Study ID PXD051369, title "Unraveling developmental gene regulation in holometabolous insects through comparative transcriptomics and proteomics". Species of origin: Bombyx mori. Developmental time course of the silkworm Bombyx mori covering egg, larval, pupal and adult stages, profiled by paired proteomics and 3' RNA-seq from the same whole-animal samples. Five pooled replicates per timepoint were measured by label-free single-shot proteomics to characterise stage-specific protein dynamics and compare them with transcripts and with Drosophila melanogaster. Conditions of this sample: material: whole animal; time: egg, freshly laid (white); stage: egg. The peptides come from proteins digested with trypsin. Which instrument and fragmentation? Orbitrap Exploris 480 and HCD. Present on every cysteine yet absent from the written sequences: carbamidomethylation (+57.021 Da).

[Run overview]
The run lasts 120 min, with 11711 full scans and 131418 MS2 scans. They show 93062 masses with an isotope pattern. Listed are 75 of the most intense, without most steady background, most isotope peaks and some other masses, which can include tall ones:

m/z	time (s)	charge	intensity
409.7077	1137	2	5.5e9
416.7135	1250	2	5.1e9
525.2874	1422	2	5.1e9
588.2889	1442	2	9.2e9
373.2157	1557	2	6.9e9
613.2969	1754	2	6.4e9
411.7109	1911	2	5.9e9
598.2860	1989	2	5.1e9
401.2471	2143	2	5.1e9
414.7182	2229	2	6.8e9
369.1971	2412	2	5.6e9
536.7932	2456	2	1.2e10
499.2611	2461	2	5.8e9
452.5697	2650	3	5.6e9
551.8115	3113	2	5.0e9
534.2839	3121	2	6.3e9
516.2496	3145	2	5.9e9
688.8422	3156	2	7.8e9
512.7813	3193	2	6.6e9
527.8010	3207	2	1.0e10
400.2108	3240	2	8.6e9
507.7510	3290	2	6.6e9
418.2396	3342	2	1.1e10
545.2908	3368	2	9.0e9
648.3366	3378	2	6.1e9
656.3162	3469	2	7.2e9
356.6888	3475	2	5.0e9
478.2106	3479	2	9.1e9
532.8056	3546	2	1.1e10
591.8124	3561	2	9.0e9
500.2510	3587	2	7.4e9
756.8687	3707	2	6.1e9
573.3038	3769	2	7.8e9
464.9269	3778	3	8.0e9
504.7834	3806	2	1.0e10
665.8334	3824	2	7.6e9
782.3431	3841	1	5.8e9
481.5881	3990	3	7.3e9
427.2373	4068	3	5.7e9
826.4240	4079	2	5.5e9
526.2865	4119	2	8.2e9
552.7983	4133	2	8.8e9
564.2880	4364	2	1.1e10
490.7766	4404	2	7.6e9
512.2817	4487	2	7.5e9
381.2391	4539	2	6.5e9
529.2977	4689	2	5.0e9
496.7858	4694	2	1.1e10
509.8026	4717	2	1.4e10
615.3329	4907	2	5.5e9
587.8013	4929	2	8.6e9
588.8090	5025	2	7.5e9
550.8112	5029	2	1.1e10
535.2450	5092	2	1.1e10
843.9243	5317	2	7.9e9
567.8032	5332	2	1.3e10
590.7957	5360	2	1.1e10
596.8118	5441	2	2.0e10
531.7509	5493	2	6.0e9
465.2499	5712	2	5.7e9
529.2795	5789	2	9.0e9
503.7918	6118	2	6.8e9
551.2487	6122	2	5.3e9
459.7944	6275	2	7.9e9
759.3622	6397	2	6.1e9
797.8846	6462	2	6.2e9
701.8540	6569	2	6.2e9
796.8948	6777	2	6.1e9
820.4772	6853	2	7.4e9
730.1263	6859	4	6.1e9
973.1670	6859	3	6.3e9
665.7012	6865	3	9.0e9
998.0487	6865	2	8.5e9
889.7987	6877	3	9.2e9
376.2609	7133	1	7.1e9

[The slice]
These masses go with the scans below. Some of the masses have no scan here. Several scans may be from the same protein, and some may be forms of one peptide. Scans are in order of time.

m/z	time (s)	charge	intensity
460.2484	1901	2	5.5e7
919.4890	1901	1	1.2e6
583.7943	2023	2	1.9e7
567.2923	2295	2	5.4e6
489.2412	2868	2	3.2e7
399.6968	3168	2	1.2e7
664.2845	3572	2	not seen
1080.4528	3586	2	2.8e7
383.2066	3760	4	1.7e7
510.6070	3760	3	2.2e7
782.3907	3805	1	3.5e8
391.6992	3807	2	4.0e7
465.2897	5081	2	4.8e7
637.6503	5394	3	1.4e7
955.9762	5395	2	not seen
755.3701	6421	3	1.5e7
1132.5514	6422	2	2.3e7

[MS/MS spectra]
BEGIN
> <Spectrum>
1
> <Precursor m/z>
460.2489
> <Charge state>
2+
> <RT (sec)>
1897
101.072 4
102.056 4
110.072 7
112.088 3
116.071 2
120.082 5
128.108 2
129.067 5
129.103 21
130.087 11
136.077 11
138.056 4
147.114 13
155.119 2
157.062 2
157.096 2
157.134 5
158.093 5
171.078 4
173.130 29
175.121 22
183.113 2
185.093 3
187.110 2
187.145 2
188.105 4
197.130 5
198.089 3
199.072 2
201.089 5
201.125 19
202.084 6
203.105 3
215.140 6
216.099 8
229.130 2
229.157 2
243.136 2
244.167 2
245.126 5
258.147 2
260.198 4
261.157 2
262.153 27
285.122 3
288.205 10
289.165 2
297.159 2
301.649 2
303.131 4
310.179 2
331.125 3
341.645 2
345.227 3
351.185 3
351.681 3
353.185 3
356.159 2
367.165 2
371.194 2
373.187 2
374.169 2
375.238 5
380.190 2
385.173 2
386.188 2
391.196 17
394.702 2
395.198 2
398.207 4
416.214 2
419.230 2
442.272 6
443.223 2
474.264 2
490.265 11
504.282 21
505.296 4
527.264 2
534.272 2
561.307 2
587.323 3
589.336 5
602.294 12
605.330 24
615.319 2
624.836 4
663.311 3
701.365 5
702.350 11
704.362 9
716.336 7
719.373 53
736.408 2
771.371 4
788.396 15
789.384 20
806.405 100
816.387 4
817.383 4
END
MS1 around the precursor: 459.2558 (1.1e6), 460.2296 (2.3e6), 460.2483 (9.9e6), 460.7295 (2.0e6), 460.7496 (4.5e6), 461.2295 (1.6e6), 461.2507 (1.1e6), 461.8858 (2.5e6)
Shortlist:
  ISNTLESR 0.99
Assigned peaks: y7 806.405 | y6 719.373 | a2 173.130 | y2 262.153 | y5 605.330 | y1 175.121 | y4 504.282 | y7-NH3 789.384 | b2 201.125 | y3 391.196 | y7-H2O 788.396 | y6-NH3 702.350 | int. NT 216.099 | int. TL 215.140 | int. SN 202.084 | y1-NH3 158.093 | y2-NH3 245.126 | int. TL-H2O 197.130 | y6-H2O 701.365 | imm E 102.056 | int. SNT 303.131 | b4-H2O 398.207 | int. NT-CO 188.105 | y5-H2O 587.323 | int. NT-H2O 198.089 | int. SNT-H2O 285.122 | y6-H2O 2+ 351.185 | imm R-NH3 112.088 | b2-H2O 183.113 | y3-H2O 373.187 | int. LE 243.136 | b3-H2O 297.159 | int. TL-CO 187.145 | y3-NH3 374.169 | b4 416.214 | y7-H2O 2+ 394.702

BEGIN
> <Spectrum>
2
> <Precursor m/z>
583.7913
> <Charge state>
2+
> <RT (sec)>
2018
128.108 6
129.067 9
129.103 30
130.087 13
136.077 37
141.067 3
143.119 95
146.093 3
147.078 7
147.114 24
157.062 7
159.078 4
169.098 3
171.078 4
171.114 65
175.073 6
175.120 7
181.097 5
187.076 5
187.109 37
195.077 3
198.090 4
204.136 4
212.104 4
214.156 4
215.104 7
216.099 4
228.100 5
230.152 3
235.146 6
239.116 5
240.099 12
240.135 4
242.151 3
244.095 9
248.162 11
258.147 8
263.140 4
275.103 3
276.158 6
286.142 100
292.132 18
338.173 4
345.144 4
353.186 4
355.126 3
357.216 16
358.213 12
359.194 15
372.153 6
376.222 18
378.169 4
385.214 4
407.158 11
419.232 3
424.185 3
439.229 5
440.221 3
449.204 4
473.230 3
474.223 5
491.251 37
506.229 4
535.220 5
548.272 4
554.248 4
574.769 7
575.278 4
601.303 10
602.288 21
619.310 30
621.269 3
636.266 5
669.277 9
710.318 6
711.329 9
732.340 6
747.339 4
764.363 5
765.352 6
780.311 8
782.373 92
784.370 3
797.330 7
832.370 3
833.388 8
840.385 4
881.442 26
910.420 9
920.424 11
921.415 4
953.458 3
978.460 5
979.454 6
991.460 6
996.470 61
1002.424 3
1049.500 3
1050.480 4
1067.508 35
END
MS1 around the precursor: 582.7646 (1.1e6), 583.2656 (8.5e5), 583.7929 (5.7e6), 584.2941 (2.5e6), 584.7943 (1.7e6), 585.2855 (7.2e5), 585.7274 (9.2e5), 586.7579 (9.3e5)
Shortlist:
  VADVYQDQTK 0.99
Assigned peaks: b3 286.142 | a2 143.119 | y6 782.373 | b2 171.114 | y8 996.470 | y4 491.251 | int. DV-CO 187.109 | imm Y 136.077 | y9 1067.508 | y1-H2O 129.103 | y5 619.310 | y7 881.442 | y1 147.114 | y5-NH3 602.288 | int. YQ 292.132 | y3 376.222 | a4 357.216 | y3-NH3 359.194 | y1-NH3 130.087 | y3-H2O 358.213 | y2 248.162 | int. YQD 407.158 | y5-H2O 601.303 | int. QD 244.095 | a3 258.147 | int. DV 215.104 | y6-NH3 765.352 | int. VY-CO 235.146 | int. QDQ 372.153 | int. YQDQ 535.220 | y6-H2O 764.363 | y4-NH3 474.223 | y8-H2O 978.460 | int. DVYQ 506.229 | int. DVY 378.169 | y9-NH3 1050.480 | b4 385.214 | p-NH3 2+ 575.278 | int. VY 263.140 | int. QD-CO 216.099 | int. DQT 345.144 | b5 548.272 | int. ADVY 449.204 | y9-H2O 1049.500 | y2-H2O 230.152

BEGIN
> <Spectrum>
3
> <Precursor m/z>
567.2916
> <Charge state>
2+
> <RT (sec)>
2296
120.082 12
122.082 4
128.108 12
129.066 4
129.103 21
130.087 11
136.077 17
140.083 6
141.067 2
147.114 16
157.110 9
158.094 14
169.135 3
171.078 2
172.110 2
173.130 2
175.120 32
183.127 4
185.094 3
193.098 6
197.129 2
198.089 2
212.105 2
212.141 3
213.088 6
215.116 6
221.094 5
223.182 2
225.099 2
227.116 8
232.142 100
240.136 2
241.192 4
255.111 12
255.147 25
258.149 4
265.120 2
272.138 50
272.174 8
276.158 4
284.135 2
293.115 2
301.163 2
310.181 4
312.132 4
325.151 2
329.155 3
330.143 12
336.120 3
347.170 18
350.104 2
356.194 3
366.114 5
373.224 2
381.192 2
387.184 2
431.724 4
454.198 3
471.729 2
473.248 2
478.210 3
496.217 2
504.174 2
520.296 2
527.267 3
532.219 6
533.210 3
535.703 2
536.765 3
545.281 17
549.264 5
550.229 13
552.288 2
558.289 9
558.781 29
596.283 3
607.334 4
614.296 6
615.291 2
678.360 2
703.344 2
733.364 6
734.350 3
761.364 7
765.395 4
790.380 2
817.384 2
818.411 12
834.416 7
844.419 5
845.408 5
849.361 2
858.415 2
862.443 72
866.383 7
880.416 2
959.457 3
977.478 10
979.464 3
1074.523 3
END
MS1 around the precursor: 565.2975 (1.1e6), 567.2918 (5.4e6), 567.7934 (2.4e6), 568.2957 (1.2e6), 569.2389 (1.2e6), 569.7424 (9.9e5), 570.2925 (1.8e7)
Shortlist:
  RDPSASFTPR 0.99
Assigned peaks: y8 862.443 | b2 272.138 | y1 175.120 | p-NH3 2+ 558.781 | y2-NH3 255.147 | y1-NH3 158.094 | b2-NH3 255.111 | imm F 120.082 | y9 977.478 | y1-H2O 157.110 | p-H2O 2+ 558.289 | y2 272.174 | b7 761.364 | b6 614.296 | int. DP 213.088 | a7 733.364 | y8-NH3 845.408 | y8 2+ 431.724 | y7 765.395 | y5 607.334 | b5 527.267 | b6-H2O 596.283 | int. PS 185.094 | b9 959.457 | y3-NH3 356.194 | y6 678.360 | b9-NH3 2+ 471.729 | y3 373.224 | b7 2+ 381.192 | y4 520.296

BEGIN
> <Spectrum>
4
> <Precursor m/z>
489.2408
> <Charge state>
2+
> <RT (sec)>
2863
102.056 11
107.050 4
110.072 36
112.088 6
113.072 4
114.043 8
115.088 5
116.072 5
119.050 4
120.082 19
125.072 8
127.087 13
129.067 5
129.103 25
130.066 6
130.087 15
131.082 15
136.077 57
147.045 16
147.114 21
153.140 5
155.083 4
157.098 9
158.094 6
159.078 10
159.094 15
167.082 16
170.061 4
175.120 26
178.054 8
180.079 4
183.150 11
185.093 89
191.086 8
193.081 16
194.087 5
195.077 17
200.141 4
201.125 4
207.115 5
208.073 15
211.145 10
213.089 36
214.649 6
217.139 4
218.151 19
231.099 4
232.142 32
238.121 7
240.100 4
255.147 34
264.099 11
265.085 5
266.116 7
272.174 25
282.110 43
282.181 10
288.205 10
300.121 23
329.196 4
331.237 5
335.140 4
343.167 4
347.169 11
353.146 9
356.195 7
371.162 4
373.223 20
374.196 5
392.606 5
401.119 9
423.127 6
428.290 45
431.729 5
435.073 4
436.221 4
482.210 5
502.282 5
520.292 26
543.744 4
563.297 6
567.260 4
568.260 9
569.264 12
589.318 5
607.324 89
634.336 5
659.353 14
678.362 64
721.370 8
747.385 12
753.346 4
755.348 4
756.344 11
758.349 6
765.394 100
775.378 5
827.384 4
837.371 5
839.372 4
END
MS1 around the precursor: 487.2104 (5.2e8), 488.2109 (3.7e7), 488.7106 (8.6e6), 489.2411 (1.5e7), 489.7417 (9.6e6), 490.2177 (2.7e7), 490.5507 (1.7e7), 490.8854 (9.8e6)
Relative to scan 3, this peptide measures about 156.10 Da lighter. The peaks in common include that scan's y1, y2, y3, y4, y5, y6, y7 and y8 2+. Moved by the same mass: that scan's b5 to 371.162 (b4 here).
Shortlist:
  DPSASFTPR 0.99
Assigned peaks: y7 765.394 | y5 607.324 | a2 185.093 | y6 678.362 | b3-H2O 282.110 | b2 213.089 | y2-NH3 255.147 | y1 175.120 | y4 520.292 | y2 272.174 | b3 300.121 | y3 373.223 | imm F 120.082 | b2-H2O 195.077 | int. SA-CO 131.082 | y7-H2O 747.385 | int. SA 159.078 | b4-H2O 353.146 | y3-NH3 356.195 | imm R-NH3 112.088 | y1-NH3 158.094 | y5-H2O 589.318 | y8 2+ 431.729 | y7-H2O 2+ 374.196 | y4-H2O 502.282 | b4 371.162

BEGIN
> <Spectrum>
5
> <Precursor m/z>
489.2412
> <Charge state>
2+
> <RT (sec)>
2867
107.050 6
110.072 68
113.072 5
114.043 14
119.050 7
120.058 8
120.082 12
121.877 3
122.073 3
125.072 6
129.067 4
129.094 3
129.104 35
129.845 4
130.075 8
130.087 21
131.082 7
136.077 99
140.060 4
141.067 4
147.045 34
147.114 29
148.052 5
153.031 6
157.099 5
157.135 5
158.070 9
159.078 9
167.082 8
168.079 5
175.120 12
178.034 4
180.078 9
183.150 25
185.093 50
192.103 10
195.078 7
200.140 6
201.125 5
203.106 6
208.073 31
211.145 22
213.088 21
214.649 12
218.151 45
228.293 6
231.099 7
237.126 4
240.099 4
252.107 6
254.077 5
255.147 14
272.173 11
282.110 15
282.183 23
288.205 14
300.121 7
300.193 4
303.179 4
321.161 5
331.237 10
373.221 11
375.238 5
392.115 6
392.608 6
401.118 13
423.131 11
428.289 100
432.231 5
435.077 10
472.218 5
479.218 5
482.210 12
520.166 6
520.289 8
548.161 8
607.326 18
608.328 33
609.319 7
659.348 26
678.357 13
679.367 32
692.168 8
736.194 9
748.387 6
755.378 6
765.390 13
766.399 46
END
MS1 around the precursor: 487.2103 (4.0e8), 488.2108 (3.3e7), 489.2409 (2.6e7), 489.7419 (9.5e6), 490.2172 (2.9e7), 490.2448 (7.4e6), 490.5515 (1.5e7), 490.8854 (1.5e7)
The same precursor as scan 4 and at about the same time. Shared peaks include scan 4's b3, y1, y2, y3, y4, y5, y6 and y7.
Shortlist:
  DPSASFTPR 0.99
Assigned peaks: a2 185.093 | b2 213.088 | y5 607.326 | b3-H2O 282.110 | y2-NH3 255.147 | y7 765.390 | y6 678.357 | y1 175.120 | imm F 120.082 | y2 272.173 | y3 373.221 | y4 520.289 | b2-H2O 195.078 | b3 300.121

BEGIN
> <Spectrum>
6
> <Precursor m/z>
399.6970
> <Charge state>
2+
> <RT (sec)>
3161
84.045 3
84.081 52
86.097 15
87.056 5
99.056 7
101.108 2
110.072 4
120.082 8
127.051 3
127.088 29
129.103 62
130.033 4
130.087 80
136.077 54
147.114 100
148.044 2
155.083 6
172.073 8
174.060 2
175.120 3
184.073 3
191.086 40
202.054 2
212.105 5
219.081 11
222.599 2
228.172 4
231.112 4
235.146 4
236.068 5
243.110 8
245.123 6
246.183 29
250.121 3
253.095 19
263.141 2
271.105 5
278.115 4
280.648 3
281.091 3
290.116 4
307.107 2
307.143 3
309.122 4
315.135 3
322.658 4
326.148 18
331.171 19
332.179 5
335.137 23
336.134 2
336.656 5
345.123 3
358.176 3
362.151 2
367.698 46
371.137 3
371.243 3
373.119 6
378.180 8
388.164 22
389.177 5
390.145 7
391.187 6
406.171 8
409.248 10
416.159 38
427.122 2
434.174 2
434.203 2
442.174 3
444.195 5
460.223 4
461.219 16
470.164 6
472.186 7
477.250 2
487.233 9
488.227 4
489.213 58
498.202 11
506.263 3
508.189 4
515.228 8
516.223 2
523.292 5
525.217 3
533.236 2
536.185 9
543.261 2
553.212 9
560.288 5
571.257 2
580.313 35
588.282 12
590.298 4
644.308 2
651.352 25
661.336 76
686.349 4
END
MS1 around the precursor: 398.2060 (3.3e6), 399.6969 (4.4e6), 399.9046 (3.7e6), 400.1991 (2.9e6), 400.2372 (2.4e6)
Shortlist:
  M(+15.99)AGVYNK 0.90
Assigned peaks: y1 147.114 | y1-NH3 130.087 | y1-H2O 129.103 | imm Y 136.077 | imm K-NH3 84.081 | p-CH4SO 2+ 367.698 | a2 191.086 | y5 580.313 | y6 651.352 | b6-CH4SO 588.282 | b2 219.081 | b2-CH4SO 155.083 | p-NH3 2+ 391.187 | y4 523.292 | b3-CH4SO 212.105 | imm N 87.056 | y4-NH3 506.263 | int. GVYN 434.203 | imm K 101.108

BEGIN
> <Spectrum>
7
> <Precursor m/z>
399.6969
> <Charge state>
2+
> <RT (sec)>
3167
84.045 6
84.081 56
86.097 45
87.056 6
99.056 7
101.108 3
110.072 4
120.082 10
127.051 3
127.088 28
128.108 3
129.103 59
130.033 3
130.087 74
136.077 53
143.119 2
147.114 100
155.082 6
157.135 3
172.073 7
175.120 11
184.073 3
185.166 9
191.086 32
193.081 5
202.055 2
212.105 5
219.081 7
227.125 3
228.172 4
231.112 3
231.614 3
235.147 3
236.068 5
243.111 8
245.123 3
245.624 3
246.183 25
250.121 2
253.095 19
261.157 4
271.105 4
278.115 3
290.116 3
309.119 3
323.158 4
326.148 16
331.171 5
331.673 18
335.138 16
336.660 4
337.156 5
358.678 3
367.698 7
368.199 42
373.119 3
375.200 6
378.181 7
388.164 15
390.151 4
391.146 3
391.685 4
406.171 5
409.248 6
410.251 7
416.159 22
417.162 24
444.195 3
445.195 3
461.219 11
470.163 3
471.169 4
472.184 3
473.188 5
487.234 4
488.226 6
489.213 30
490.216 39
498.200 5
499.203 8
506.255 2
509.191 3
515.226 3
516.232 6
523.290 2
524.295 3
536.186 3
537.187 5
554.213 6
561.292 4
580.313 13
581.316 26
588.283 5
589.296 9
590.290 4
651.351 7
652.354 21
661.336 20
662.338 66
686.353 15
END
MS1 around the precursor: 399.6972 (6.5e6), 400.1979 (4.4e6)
Same precursor as scan 6 and at about the same time. Shared peaks include scan 6's b2, y1, y4, y5 and y6.
Shortlist:
  M(+15.99)AGVYNK 0.95
Assigned peaks: y1 147.114 | y1-NH3 130.087 | y1-H2O 129.103 | imm K-NH3 84.081 | imm Y 136.077 | a2 191.086 | y5 580.313 | b2 219.081 | p-CH4SO 2+ 367.698 | y6 651.351 | b2-CH4SO 155.082 | imm N 87.056 | b3-CH4SO 212.105 | b6-CH4SO 588.283 | y2 261.157 | imm K 101.108 | y4 523.290

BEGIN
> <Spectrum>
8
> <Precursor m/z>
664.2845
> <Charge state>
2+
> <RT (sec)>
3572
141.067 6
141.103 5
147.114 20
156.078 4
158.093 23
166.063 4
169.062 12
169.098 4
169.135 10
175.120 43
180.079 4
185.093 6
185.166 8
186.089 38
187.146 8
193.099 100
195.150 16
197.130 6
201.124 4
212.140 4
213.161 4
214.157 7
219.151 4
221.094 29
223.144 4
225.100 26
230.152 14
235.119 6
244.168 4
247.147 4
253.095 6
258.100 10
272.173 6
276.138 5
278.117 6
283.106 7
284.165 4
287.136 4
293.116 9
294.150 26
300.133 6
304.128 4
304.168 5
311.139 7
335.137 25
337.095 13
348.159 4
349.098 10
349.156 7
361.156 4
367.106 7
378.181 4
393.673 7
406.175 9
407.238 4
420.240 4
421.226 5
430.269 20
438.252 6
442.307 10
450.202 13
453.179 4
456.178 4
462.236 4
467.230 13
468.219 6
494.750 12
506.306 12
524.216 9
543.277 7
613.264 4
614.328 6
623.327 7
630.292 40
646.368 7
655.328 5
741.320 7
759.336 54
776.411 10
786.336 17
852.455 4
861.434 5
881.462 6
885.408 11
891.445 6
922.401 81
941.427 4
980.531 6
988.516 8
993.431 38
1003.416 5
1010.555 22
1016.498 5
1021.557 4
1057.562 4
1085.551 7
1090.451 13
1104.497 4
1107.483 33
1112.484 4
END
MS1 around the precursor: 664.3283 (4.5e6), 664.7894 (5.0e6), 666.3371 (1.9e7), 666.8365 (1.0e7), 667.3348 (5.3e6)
Shortlist:
  GYNAYEYYER 0.99
Assigned peaks: a2 193.099 | y6 922.401 | y5 759.336 | y1 175.120 | y4 630.292 | y7 993.431 | int. NA 186.089 | y8 1107.483 | b2 221.094 | b3 335.137 | y1-NH3 158.093 | y3-NH3 450.202 | y8-NH3 1090.451 | y3 467.230 | b4 406.175 | int. YE 293.116 | int. YNA 349.156 | y5-H2O 741.320 | int. YN 278.117 | y2-NH3 287.136 | a4 378.181 | y4-NH3 613.264 | int. YEY 456.178

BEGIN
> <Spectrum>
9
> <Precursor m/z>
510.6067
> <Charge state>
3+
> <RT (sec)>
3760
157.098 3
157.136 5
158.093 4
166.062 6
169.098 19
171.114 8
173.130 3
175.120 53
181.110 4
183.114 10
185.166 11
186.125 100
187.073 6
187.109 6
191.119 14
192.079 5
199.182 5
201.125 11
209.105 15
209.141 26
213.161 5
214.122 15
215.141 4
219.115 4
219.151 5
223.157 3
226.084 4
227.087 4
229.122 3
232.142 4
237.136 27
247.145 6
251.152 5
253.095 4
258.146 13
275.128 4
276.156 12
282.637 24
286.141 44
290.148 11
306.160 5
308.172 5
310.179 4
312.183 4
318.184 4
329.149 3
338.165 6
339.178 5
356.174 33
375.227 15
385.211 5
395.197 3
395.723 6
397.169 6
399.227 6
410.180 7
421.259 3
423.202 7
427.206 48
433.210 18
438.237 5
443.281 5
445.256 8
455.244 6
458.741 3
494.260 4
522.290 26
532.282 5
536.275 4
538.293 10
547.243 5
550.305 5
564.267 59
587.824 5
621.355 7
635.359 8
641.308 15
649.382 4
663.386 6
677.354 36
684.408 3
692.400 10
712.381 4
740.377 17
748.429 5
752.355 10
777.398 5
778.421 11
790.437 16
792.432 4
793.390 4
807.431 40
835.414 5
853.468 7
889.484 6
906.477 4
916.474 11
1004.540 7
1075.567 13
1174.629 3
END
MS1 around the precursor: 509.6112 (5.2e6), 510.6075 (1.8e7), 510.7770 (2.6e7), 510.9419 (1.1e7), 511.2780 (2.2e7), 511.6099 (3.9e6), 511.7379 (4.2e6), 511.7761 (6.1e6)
Shortlist:
  FAHVADVLLHHDR 0.99
Assigned peaks: y4 564.267 | y1 175.120 | y3 427.206 | int. VAD 286.141 | y5 677.354 | b3 356.174 | y4 2+ 282.637 | b7 740.377 | y6 790.437 | b6 641.308 | a2 191.119 | y9 1075.567 | y2 290.148 | y9 2+ 538.293 | y7 2+ 445.256 | y3-NH3 410.180 | y8 1004.540 | b8 853.468 | int. HVAD 423.202 | b4 455.244 | b3-H2O 338.165 | int. ADVL 399.227 | y6 2+ 395.723 | int. AHV 308.172 | y10 2+ 587.824 | y5 2+ 339.178 | y4-NH3 547.243 | int. VADV 385.211 | b2 219.115 | y1-NH3 158.093 | a7 712.381 | y8-NH3 2+ 494.260 | y10 1174.629

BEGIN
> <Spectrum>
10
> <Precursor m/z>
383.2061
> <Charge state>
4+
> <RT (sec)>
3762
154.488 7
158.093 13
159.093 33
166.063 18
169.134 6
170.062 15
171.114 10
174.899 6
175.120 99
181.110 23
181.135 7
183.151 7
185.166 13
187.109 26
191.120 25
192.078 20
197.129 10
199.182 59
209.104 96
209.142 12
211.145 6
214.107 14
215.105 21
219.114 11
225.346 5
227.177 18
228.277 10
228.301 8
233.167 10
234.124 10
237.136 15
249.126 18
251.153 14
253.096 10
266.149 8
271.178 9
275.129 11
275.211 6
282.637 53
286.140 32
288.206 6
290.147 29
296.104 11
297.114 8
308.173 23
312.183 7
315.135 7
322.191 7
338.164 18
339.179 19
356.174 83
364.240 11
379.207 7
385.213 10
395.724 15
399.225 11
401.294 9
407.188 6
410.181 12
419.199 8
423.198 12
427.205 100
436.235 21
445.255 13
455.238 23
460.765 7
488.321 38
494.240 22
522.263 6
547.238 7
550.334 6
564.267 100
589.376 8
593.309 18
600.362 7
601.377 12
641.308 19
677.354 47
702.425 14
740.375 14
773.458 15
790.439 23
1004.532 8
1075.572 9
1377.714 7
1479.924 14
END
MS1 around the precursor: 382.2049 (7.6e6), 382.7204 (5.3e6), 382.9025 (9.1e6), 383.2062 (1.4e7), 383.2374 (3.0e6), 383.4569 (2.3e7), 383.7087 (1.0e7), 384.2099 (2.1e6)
Same neutral mass as scan 9, in a different charge state and at about the same time. The peaks in common include scan 9's y4 2+, y5, y5 2+, y6, y6 2+, y7 2+, y8 and y9.
Shortlist:
  FAHVADVLLHHDR 0.99
Assigned peaks: y4 564.267 | y3 427.205 | y1 175.120 | int. AH 209.104 | b3 356.174 | int. LL-CO 199.182 | y4 2+ 282.637 | y5 677.354 | int. VAD 286.140 | y2 290.147 | int. DV-CO 187.109 | a2 191.120 | b4 455.238 | int. AH-CO 181.110 | y6 790.439 | int. AHV 308.173 | int. DV 215.105 | y5 2+ 339.179 | b6 641.308 | int. LL 227.177 | b3-H2O 338.164 | y6 2+ 395.724 | int. HV 237.136 | int. LH 251.153 | b7 740.375 | y3 2+ 214.107 | y7 2+ 445.255 | y1-NH3 158.093 | int. HV-CO 209.142 | int. HVAD 423.198 | y3-NH3 410.181 | int. ADVL 399.225 | b2 219.114 | int. HH 275.129 | int. HD 253.096 | int. VADV 385.213 | int. VA 171.114 | y9 1075.572 | y8 1004.532 | y4-NH3 547.238

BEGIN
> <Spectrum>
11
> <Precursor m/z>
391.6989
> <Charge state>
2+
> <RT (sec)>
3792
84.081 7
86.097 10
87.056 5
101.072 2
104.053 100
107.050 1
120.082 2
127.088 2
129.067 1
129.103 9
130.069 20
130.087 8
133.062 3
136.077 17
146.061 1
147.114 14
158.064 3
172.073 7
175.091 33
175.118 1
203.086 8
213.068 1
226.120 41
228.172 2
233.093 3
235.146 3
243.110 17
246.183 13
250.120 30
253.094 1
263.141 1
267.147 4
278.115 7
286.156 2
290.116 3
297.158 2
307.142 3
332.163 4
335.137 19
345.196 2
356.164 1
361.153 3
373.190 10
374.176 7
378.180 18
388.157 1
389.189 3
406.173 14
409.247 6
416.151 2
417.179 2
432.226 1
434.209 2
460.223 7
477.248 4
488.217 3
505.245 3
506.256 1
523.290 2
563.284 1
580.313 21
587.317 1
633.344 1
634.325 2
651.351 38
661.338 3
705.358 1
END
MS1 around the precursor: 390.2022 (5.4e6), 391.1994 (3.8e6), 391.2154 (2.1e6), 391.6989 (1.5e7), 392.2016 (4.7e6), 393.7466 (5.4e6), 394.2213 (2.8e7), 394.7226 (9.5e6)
Compared with scan 7, the neutral mass is about 16.00 Da lighter. Shared peaks include scan 7's y1, y4, y5 and y6. Shifted by that mass: scan 7's b2 to 203.086.
Shortlist:
  MAGVYNK 0.90
Assigned peaks: imm M 104.053 | y6 651.351 | a2 175.091 | int. YN-CO 250.120 | y5 580.313 | imm Y 136.077 | y1 147.114 | y1-H2O 129.103 | y1-NH3 130.087 | b2 203.086 | imm K-NH3 84.081 | int. YN 278.115 | imm N 87.056 | int. VY-CO 235.146 | int. GVYN 434.209 | y4 523.290 | int. AG-CO 101.072 | y6-NH3 634.325 | int. AG 129.067 | int. VY 263.141 | y5-NH3 563.284

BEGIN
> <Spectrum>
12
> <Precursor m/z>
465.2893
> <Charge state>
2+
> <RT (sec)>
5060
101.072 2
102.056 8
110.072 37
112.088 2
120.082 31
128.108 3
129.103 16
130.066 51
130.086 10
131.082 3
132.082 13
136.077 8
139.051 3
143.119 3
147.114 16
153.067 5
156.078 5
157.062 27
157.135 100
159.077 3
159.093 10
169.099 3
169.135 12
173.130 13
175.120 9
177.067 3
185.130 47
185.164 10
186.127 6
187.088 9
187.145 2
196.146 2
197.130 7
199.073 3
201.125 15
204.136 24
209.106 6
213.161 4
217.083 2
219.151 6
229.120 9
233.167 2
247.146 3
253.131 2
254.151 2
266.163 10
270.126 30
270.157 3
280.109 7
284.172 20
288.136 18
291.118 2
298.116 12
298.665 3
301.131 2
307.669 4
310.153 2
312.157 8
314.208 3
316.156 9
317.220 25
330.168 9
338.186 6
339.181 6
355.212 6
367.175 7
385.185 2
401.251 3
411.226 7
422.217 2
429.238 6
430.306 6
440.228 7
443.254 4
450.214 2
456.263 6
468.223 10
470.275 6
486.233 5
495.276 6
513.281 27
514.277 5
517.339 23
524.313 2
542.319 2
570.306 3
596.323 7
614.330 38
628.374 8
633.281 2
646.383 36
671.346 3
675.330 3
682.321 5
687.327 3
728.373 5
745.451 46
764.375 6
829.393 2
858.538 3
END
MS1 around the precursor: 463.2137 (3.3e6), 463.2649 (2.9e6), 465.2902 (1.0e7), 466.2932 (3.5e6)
Shortlist:
  ALVESLLGK 0.99
Assigned peaks: a2 157.135 | b2 185.130 | y7 745.451 | y6 646.383 | y3 317.220 | y2 204.136 | y5 517.339 | y1-H2O 129.103 | y1 147.114 | y1-NH3 130.086 | int. ESL 330.168 | imm E 102.056 | int. ESL-H2O 312.157 | y6-H2O 628.374 | y4 430.306 | int. LVES 429.238 | int. ESLL 443.254 | int. SLL 314.208 | y8 858.538

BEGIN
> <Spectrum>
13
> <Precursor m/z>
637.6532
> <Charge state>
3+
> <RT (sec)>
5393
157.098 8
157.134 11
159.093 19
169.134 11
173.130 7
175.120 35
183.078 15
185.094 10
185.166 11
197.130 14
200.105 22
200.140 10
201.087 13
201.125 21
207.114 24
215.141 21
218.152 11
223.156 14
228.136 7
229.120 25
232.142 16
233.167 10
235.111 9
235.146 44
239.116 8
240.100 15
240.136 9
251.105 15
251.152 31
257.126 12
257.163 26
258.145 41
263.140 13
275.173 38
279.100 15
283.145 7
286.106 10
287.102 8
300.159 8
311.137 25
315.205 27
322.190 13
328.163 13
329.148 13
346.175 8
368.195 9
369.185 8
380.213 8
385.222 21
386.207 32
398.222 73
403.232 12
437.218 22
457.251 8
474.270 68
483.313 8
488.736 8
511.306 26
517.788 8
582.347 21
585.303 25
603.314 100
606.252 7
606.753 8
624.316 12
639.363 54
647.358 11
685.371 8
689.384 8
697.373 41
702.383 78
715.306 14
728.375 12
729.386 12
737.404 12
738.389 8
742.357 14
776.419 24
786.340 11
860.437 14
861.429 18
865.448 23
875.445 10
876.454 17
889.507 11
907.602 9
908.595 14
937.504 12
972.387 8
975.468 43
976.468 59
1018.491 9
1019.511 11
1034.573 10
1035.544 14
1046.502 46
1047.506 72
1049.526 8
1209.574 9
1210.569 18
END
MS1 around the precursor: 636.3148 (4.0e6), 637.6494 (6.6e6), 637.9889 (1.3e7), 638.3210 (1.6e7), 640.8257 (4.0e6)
Shortlist:
  FLHLADYDAYVEAQQK 0.99
Assigned peaks: y5 603.314 | y6 702.383 | b3 398.222 | y4 474.270 | b9 1046.502 | b8 975.468 | b6 697.373 | y2-NH3 258.145 | y2 275.173 | y3-NH3 386.207 | b4 511.306 | y2-H2O 257.163 | int. EAQ-H2O 311.137 | y5-H2O 585.303 | y7 865.448 | int. HLAD 437.218 | b5 582.347 | y3-H2O 385.222 | b7 860.437 | int. EAQ 329.148 | int. HLA 322.190 | int. AQQ 328.163 | y3 403.232 | a2 233.167 | b10 1209.574 | int. LAD 300.159 | b3-H2O 380.213 | a4 483.313

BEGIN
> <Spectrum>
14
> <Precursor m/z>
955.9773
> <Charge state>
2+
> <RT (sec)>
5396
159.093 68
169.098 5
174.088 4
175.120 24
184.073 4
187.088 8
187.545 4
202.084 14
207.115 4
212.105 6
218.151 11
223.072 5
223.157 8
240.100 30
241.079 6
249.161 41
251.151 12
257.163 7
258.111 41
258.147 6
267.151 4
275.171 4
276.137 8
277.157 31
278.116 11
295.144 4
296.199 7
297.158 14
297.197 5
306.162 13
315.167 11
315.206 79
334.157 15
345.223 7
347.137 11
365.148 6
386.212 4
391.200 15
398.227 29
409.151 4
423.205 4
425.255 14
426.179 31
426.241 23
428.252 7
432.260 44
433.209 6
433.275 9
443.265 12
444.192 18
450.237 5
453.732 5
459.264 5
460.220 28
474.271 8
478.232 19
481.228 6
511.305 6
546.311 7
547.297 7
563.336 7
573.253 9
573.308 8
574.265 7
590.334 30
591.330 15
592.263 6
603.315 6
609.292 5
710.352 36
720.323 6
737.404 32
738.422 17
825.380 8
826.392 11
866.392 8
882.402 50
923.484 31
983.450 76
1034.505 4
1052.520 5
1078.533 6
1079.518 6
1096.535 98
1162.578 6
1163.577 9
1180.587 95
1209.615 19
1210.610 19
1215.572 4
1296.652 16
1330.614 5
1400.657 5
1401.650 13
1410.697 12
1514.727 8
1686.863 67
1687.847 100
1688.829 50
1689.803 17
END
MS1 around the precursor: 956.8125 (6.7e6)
Same neutral mass as scan 13, at another charge and at about the same time. Recurring here: that scan's b3, b4, y2, y4 and y5.
Shortlist:
  FLHLADYDAYVEAQQK 0.90
Assigned peaks: b12-H2O 2+ 710.352 | b3 398.227 | y8-NH3 2+ 460.220 | y4 474.271 | y2-H2O 257.163 | y2-NH3 258.147 | b4 511.305 | y5 603.315 | y12 1400.657 | y3-NH3 386.212 | y9-NH3 1034.505 | y2 275.171

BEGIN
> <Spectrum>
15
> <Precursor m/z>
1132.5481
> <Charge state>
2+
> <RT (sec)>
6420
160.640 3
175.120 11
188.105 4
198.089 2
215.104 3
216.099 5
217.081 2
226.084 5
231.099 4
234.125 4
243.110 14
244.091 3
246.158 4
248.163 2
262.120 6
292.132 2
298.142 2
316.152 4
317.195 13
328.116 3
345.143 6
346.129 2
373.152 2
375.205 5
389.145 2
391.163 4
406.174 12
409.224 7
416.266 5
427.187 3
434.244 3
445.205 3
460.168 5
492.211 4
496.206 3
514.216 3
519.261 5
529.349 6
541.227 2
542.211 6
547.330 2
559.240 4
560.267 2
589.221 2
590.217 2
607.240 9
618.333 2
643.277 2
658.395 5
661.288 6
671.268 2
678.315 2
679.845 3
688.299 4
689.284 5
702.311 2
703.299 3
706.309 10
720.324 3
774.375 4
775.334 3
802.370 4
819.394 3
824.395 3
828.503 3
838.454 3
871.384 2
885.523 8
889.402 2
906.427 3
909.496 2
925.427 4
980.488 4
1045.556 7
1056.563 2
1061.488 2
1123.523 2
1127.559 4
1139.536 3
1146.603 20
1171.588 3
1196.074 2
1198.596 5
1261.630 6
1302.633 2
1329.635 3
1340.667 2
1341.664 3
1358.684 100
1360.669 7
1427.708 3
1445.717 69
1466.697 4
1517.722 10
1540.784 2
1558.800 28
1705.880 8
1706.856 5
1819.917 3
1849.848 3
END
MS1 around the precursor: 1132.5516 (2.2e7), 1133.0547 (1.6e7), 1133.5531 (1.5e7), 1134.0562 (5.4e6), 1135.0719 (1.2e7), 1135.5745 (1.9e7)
Shortlist:
  VDTENFLSPDTCGGIELVAAR 0.99
Assigned peaks: y13 1358.684 | y14 1445.717 | y15 1558.800 | y11 1146.603 | y3 317.195 | y1 175.120 | b6 706.309 | y9 885.523 | y16 1705.880 | y10 1045.556 | int. TEN 345.143 | y5 529.349 | int. NF 262.120 | y12 1261.630 | b5-NH3 542.211 | y4 416.266 | b6-NH3 689.284 | y6 658.395 | int. DTEN 460.168 | int. NFL 375.205 | b5 559.240 | y2 246.158 | b6-H2O 688.299 | int. NF-CO 234.125 | b7-NH3 802.370 | int. TENF 492.211 | int. ENF 391.163 | int. TE 231.099 | b3 316.152 | b4-H2O 427.187 | y17 1819.917 | y14-H2O 1427.708 | b2 215.104 | y13 2+ 679.845 | y8 828.503 | y13-NH3 1341.664 | b7 819.394 | int. DTE-H2O 328.116 | b8 906.427 | b5-H2O 541.227 | b3-H2O 298.142 | y13-H2O 1340.667 | int. DTE 346.129 | b8-NH3 889.402 | a6 678.315 | int. ENF-H2O 373.152 | y15-H2O 1540.784

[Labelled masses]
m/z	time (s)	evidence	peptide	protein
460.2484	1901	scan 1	ISNTLESR	V-type proton ATPase subunit E (Q1HPS9)
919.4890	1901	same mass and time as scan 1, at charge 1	ISNTLESR	V-type proton ATPase subunit E (Q1HPS9)
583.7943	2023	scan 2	VADVYQDQTK	Alpha-1,4 glucan phosphorylase (B2CMB5)
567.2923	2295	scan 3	RDPSASFTPR	Alpha-1,4 glucan phosphorylase (B2CMB5)
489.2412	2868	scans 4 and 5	DPSASFTPR	Alpha-1,4 glucan phosphorylase (B2CMB5)
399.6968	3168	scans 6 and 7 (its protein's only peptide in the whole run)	M(+15.99)AGVYNK	Malate dehydrogenase, mitochondrial (A0A8R1WHB0) (rests on one peptide)
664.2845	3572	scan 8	GYNAYEYYER	Alpha-1,4 glucan phosphorylase (B2CMB5)
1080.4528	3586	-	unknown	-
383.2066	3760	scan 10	FAHVADVLLHHDR	Alpha-1,4 glucan phosphorylase (B2CMB5)
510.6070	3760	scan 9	FAHVADVLLHHDR	Alpha-1,4 glucan phosphorylase (B2CMB5)
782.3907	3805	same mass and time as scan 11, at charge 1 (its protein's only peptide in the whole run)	MAGVYNK	Malate dehydrogenase, mitochondrial (A0A8R1WHB0) (rests on one peptide)
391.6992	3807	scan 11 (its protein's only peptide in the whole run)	MAGVYNK	Malate dehydrogenase, mitochondrial (A0A8R1WHB0) (rests on one peptide)
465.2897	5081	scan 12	ALVESLLGK	V-type proton ATPase subunit E (Q1HPS9)
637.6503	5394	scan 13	FLHLADYDAYVEAQQK	Alpha-1,4 glucan phosphorylase (B2CMB5)
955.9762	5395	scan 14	FLHLADYDAYVEAQQK	Alpha-1,4 glucan phosphorylase (B2CMB5)
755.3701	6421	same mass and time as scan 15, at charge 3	VDTENFLSPDTCGGIELVAAR	V-type proton ATPase subunit E (Q1HPS9)
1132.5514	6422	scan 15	VDTENFLSPDTCGGIELVAAR	V-type proton ATPase subunit E (Q1HPS9)

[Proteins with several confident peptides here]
- Scans 1, 12 and 15: 3 peptides of V-type proton ATPase subunit E (732990, Q1HPS9). These scans cover residues 142-150, 167-187 and 192-199 of its 226 residues.
- Scans 2, 3, 4, 5, 8, 9, 10, 13 and 14: 6 peptides of Alpha-1,4 glucan phosphorylase (100144545, B2CMB5). These scans cover residues 592-601, 725-734 and 758-796 of its 841 residues.